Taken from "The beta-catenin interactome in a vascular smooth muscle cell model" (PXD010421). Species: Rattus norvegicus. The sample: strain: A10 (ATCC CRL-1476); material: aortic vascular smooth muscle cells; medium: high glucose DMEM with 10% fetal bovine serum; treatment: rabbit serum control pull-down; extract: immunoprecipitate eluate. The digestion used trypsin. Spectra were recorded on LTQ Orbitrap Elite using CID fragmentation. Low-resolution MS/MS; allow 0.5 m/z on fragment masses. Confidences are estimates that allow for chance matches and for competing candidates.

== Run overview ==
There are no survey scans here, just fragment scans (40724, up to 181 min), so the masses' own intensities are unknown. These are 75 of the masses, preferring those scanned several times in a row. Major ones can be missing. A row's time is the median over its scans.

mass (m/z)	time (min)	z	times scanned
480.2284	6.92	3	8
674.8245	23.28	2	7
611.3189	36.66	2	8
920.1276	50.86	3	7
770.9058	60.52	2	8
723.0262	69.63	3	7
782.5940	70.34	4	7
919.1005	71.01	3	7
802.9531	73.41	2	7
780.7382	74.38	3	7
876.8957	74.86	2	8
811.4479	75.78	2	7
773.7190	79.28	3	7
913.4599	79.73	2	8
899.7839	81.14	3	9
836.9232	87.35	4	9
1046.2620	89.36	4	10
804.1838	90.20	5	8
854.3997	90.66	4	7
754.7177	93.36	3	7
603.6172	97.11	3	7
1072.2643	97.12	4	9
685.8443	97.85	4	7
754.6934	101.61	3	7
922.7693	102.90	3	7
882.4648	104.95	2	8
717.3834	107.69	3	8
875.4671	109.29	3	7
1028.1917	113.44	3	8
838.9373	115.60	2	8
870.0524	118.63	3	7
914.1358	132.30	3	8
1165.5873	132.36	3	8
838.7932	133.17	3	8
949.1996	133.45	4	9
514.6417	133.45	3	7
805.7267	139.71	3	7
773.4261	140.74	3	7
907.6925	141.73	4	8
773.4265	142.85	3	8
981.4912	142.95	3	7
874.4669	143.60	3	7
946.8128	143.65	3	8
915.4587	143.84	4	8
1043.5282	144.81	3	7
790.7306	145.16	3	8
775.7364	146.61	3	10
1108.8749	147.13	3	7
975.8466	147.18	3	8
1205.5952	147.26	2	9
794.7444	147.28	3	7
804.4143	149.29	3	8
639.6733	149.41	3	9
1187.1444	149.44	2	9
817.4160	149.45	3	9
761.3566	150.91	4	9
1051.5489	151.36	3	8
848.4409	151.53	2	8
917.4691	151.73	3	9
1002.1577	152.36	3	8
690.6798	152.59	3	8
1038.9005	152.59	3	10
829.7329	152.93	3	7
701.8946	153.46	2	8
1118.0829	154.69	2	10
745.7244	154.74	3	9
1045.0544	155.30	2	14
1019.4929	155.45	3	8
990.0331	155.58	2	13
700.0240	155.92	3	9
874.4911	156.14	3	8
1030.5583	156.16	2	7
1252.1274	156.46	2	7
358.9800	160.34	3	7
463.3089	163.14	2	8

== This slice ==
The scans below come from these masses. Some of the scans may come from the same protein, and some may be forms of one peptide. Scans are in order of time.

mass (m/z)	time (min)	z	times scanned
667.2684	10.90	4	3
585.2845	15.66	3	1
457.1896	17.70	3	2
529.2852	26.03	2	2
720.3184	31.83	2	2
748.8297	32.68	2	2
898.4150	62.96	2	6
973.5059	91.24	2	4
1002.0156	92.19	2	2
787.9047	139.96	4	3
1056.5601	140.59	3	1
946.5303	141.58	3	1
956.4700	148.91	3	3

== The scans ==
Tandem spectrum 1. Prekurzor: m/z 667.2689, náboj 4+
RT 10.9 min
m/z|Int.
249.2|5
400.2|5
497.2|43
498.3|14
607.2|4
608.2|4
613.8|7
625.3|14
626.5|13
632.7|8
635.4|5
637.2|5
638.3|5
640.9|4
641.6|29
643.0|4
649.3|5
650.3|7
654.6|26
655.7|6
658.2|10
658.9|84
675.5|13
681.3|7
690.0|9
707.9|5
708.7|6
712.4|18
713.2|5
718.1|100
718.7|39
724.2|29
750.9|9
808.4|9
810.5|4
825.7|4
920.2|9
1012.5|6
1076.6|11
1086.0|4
Marked peaks: -
Match: unidentified

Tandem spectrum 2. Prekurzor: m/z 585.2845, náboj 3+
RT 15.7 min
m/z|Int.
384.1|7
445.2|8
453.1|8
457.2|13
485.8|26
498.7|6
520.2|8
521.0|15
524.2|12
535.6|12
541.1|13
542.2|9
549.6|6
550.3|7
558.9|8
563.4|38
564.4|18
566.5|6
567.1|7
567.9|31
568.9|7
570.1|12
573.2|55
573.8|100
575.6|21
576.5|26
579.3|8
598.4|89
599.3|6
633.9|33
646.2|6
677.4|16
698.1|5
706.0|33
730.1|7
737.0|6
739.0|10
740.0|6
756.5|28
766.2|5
Marked peaks:
y4: 445.2
y8^2+: 457.2
y9^2+: 485.8
y11^2+: 598.4
y12^2+: 633.9
y13^2+: 677.4
y14^2+: 706.0
y15^2+: 756.5
precursor-18^3+: 579.3
Match: QNTGSAPQGPAYHGVNR
How sure: very high
Alternative assignments: none close
Protein: AT-rich interaction domain 1A (Arid1a, D4A3E3)

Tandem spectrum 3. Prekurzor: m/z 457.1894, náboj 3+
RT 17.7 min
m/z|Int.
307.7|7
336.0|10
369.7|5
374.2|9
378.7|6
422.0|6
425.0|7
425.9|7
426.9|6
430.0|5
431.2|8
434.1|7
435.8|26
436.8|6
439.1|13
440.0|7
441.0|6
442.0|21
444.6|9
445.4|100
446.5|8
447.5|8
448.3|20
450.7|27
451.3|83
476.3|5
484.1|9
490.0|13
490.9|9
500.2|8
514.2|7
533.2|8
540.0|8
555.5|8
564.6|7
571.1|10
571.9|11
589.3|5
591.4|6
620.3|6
Marked peaks:
y3: 374.2
y5^2+: 336.0
y7^2+: 435.8
b5: 571.1
precursor-18^3+: 451.3
Match: QLEEAEEEAQR with a calcium ion in place of two protons (+37.947 Da); the site is not settled
How sure: high
Alternative assignments: none close
Protein: Myosin-9 (Myh9, Q62812)

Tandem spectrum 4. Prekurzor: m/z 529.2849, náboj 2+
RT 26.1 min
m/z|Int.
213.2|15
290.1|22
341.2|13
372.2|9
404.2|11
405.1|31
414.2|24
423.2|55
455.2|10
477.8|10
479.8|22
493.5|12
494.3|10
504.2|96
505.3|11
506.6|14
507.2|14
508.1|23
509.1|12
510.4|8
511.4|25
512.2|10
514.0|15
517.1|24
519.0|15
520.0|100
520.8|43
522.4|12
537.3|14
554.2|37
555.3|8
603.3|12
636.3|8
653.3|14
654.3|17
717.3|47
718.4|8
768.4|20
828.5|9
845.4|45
Marked peaks:
y2: 290.1
y3: 405.1
y4: 504.2
y5: 603.3
y6: 717.3
y7: 845.4
y7^2+: 423.2
y8^2+: 479.8
b2: 213.2
b3: 341.2
b4: 455.2
b5: 554.2
b6: 653.3
b7: 768.4
b5-17: 537.3
b6-17: 636.3
precursor-18^2+: 520.0
y4 iso1: 505.3
b5 iso1: 555.3
y6 iso1: 718.4
Match: VLQNVVDDR
How sure: very high
Alternative assignments: none close
Protein: Lipoma-preferred partner homolog (Lpp, Q5XI07)

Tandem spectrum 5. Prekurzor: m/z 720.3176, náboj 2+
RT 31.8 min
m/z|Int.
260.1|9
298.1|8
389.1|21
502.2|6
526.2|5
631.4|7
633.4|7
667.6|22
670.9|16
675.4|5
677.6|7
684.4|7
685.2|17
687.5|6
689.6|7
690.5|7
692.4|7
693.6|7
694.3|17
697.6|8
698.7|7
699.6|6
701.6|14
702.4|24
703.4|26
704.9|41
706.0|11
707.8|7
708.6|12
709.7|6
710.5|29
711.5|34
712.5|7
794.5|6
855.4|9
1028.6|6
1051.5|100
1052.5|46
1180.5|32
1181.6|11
Marked peaks:
y4: 502.2
y5: 631.4
y6: 794.5
y8: 1051.5
y8^2+: 526.2
y9: 1180.5
y10^2+: 670.9
b2: 260.1
b3: 389.1
precursor-18^2+: 711.5
y8 iso1: 1052.5
y9 iso1: 1181.6
Match: VC(+57.02)EPC(+57.02)YEQLNK
How sure: very high
Alternative assignments: none close
Protein: Hepatocyte growth factor-regulated tyrosine kinase substrate (Hgs, Q9JJ50)

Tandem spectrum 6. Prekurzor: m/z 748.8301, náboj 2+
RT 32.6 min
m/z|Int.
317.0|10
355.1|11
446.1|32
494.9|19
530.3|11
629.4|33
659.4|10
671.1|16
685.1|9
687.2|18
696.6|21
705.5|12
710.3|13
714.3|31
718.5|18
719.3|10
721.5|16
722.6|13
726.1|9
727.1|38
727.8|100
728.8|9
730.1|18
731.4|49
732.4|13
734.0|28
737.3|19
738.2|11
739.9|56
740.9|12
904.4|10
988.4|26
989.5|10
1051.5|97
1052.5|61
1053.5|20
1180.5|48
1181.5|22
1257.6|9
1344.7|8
Marked peaks: -
Match: unknown

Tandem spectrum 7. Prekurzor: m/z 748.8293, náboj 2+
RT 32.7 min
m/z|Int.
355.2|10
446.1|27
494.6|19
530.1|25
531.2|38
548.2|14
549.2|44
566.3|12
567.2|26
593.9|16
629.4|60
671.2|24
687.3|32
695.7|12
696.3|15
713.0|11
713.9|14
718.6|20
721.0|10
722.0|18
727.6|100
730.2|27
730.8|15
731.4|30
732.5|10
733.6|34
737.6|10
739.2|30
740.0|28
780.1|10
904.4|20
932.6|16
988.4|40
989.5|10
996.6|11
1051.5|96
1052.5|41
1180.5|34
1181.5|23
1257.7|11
Marked peaks:
y8: 1051.5
y9: 1180.5
y10^2+: 671.2
b3: 446.1
y8 iso1: 1052.5
y9 iso1: 1181.5
Match: (+57.02)-VC(+57.02)EPC(+57.02)YEQLNK
How sure: very low
Alternative assignments: none close
Protein: Hepatocyte growth factor-regulated tyrosine kinase substrate (Hgs, Q9JJ50), if the peptide is right

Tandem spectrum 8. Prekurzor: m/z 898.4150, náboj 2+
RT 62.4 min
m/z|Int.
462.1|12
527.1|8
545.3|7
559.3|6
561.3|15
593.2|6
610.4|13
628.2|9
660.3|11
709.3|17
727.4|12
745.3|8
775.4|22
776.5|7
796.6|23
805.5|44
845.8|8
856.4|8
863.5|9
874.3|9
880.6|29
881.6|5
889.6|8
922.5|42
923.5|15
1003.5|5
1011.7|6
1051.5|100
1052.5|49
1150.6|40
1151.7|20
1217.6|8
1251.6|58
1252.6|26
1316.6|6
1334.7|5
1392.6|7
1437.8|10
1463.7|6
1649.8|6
Marked peaks:
y4: 462.1
y5: 561.3
y6: 660.3
y7: 775.4
y8: 922.5
y9: 1051.5
y10: 1150.6
y11: 1251.6
y13: 1437.8
y15^2+: 805.5
b6: 545.3
b8: 745.3
b9: 874.3
b13: 1334.7
b14: 1463.7
b16: 1649.8
y15-18^2+: 796.6
b6-18: 527.1
b7-18: 628.2
b8-18: 727.4
b9-18: 856.4
b10-18: 1003.5
b12-18: 1217.6
b13-18: 1316.6
precursor-18^2+: 889.6
y7 iso1: 776.5
y8 iso1: 923.5
y9 iso1: 1052.5
y10 iso1: 1151.7
y11 iso1: 1252.6
Match: SVGDGETVEFDVVEGEK
How sure: very high
Alternative assignments: none close
Protein: Y-box-binding protein 1 (Ybx1, P62961) (or a close relative)

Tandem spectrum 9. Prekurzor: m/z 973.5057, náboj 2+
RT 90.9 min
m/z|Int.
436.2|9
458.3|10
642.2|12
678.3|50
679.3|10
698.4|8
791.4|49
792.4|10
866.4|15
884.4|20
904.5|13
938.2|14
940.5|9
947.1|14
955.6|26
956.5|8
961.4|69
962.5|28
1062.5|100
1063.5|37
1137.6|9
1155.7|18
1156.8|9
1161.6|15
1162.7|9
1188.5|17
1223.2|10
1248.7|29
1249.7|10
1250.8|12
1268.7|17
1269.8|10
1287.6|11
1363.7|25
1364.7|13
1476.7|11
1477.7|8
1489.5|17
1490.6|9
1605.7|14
Marked peaks:
y4: 436.2
y6: 678.3
y7: 791.4
y8: 904.5
y9: 961.4
y10: 1062.5
y11: 1161.6
y12: 1248.7
y13: 1363.7
y14: 1476.7
y15: 1605.7
b6: 698.4
b8: 884.4
b11: 1155.7
b12: 1268.7
b8-18: 866.4
b11-18: 1137.6
b12-18: 1250.8
y6 iso1: 679.3
y7 iso1: 792.4
y9 iso1: 962.5
y10 iso1: 1063.5
b11 iso1: 1156.8
y11 iso1: 1162.7
y12 iso1: 1249.7
b12 iso1: 1269.8
y14 iso1: 1477.7
Match: LQVELDSVTGLLNQSDSK
How sure: very high
Alternative assignments: none close
Protein: Myosin-9 (Myh9, Q62812)

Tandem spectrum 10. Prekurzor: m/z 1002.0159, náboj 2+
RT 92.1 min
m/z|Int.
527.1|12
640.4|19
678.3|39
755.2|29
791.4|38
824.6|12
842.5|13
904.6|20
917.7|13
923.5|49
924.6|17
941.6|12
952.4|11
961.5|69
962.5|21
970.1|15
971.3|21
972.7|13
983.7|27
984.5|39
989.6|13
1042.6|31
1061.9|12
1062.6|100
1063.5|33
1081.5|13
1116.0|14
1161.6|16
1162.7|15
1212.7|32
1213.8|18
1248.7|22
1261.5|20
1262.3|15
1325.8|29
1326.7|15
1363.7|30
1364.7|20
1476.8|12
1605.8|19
Relative to scan 9, this peptide measures about 57.02 Da heavier. Shared peaks include that scan's y8, y9, y10, y11, y12, y13, y14 and y15. Moved by the same mass: that scan's b8 to 941.6, b11 to 1212.7, b12 to 1325.8.
Marked peaks:
y6: 678.3
y7: 791.4
y8: 904.6
y9: 961.5
y10: 1062.6
y11: 1161.6
y12: 1248.7
y13: 1363.7
y14: 1476.8
y15: 1605.8
b5: 640.4
b7: 842.5
b8: 941.6
b9: 1042.6
b11: 1212.7
b12: 1325.8
b7-18: 824.6
b8-18: 923.5
b10-18: 1081.5
b8-18 iso1: 924.6
y9 iso1: 962.5
y10 iso1: 1063.5
b11 iso1: 1213.8
b12 iso1: 1326.7
y13 iso1: 1364.7
Match: (+57.02)-LQVELDSVTGLLNQSDSK
How sure: moderate
Alternative assignments: none close
Protein: Myosin-9 (Myh9, Q62812), if the peptide is right

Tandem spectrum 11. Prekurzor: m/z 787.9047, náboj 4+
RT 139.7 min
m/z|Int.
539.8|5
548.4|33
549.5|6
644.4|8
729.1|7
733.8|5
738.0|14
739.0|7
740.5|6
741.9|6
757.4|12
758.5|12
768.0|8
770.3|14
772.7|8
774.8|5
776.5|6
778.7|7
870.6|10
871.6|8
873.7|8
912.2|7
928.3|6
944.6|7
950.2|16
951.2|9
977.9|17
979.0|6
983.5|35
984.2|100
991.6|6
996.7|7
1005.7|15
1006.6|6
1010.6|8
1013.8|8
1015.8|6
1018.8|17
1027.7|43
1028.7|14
Marked peaks:
y5: 644.4
y6: 757.4
y7: 870.6
y9^2+: 548.4
y13^2+: 768.0
y17^2+: 1005.7
y26^3+: 983.5
b19^2+: 1027.7
y6-17: 740.5
b18-18^2+ or y25^3+: 950.2
Match: SITNDSAVLSLFQSINSTHPQLLELLNR and a calcium ion in place of two protons (+37.947 Da), position not fixed by the fragments
How sure: low
Alternative assignments: none close
Protein: Hepatocyte growth factor-regulated tyrosine kinase substrate (Hgs, Q9JJ50), if the peptide is right

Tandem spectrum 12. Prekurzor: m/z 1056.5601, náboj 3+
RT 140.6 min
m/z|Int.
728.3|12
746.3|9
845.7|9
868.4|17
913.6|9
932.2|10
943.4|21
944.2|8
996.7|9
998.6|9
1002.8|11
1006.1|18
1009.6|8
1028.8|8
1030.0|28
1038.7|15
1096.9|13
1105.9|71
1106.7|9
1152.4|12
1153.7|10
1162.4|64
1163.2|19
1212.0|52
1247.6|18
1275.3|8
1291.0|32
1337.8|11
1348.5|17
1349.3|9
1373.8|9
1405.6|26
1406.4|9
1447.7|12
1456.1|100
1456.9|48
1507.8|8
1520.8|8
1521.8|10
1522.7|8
Marked peaks:
y8: 998.6
y15^2+: 868.4
y16^2+: 932.2
y19^2+: 1105.9
y20^2+: 1162.4
y21^2+: 1212.0
y22^2+: 1247.6
y23^2+: 1291.0
y24^2+: 1348.5
y25^2+: 1405.6
y26^2+: 1456.1
b7: 746.3
b14: 1520.8
y17-18^2+: 996.7
b7-18: 728.3
Match: (+57.02)-SITNDSAVLSLFQSINSTHPQLLELLNR
How sure: very low
Alternative assignments: none close
Protein: Hepatocyte growth factor-regulated tyrosine kinase substrate (Hgs, Q9JJ50), if the peptide is right

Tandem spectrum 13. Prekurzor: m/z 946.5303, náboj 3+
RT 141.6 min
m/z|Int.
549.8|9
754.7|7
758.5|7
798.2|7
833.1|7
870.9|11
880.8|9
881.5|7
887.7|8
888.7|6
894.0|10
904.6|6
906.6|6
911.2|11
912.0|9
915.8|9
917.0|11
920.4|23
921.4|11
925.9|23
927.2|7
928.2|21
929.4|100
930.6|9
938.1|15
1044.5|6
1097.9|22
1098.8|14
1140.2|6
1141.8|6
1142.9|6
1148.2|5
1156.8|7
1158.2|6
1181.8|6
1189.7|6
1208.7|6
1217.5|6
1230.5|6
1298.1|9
Marked peaks:
y11: 1097.9
b11: 1156.8
b17^2+: 870.9
y9 or b8: 929.4
y11 iso1: 1098.8
Match: QEAVFQLLGGISSPAEIPAGTILGLTVR
How sure: low
Alternative assignments: none close
Protein: POP1 homolog, ribonuclease P/MRP subunit (Pop1, D4AE75), if the peptide is right

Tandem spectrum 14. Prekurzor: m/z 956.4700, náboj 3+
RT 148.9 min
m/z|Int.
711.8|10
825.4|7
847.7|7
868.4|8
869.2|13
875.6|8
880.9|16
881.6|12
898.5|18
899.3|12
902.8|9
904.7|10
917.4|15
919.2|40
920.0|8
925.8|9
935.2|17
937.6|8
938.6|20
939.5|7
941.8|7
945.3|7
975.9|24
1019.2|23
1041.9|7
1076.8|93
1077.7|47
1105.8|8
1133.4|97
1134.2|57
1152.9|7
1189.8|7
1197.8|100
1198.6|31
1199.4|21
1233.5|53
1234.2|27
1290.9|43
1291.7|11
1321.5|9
Marked peaks:
y12^2+: 711.8
y14^2+: 825.4
y15^2+: 868.4
y16^2+: 919.2
y17^2+: 975.9
y18^2+: 1019.2
y19^2+: 1076.8
y20^2+: 1133.4
y21^2+: 1197.8
y22^2+: 1233.5
y23^2+: 1290.9
b18^2+: 937.6
Match: SSLDAEIDSLTSILADLEC(+57.02)SSPYKPR
How sure: high
Alternative assignments: none close
Protein: Lipoma-preferred partner homolog (Lpp, Q5XI07)

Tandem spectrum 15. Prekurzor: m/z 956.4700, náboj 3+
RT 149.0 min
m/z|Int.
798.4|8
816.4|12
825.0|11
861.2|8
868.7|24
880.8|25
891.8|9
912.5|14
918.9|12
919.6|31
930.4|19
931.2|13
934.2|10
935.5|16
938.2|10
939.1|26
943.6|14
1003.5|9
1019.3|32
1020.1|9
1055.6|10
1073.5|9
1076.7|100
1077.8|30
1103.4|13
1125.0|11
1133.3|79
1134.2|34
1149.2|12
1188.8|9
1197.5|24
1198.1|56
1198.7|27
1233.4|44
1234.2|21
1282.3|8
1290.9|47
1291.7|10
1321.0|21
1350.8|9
The same precursor as scan 14 and at about the same time. The peaks in common include that scan's y15^2+, y16^2+, y18^2+, y19^2+, y20^2+, y21^2+, y22^2+ and y23^2+.
Marked peaks:
y14^2+: 825.0
y15^2+: 868.7
y16^2+: 918.9
y18^2+: 1019.3
y19^2+: 1076.7
y20^2+: 1133.3
y21^2+: 1198.1
y22^2+: 1233.4
y23^2+: 1290.9
Match: SSLDAEIDSLTSILADLEC(+57.02)SSPYKPR
How sure: high
Alternative assignments: none close
Protein: Lipoma-preferred partner homolog (Lpp, Q5XI07)

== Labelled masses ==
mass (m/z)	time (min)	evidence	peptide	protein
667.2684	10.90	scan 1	not assigned	-
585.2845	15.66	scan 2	QNTGSAPQGPAYHGVNR	Arid1a
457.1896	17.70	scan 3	QLEEAEEEAQR + a calcium ion in place of two protons (+37.947 Da) (site open)	Myh9
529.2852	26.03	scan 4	VLQNVVDDR	Lpp
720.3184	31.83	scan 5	VC(+57.02)EPC(+57.02)YEQLNK	Hgs
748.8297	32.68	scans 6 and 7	(+57.02)-VC(+57.02)EPC(+57.02)YEQLNK (only a guess)	Hgs, if the peptide is right
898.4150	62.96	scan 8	SVGDGETVEFDVVEGEK	Ybx1 (or a close relative)
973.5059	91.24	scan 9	LQVELDSVTGLLNQSDSK	Myh9
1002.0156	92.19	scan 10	(+57.02)-LQVELDSVTGLLNQSDSK (uncertain)	Myh9, if the peptide is right
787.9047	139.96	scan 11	SITNDSAVLSLFQSINSTHPQLLELLNR and a calcium ion in place of two protons (+37.947 Da), position not fixed by the fragments (only a guess)	Hgs, if the peptide is right
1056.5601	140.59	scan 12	(+57.02)-SITNDSAVLSLFQSINSTHPQLLELLNR (only a guess)	Hgs, if the peptide is right
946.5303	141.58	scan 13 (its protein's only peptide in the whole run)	QEAVFQLLGGISSPAEIPAGTILGLTVR (uncertain)	Pop1, if the peptide is right (rests on one peptide)
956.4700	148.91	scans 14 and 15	SSLDAEIDSLTSILADLEC(+57.02)SSPYKPR	Lpp

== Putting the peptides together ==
- Scans 3 and 9: 2 peptides of Myosin-9 (Myh9, Q62812). These scans cover residues 1278-1295 and 1879-1889 of its 1961 residues. Scan 10 may belong here too.
- Scans 4, 14 and 15: 2 peptides of Lipoma-preferred partner homolog (Lpp, Q5XI07). These scans cover residues 116-141 and 377-385 of its 632 residues.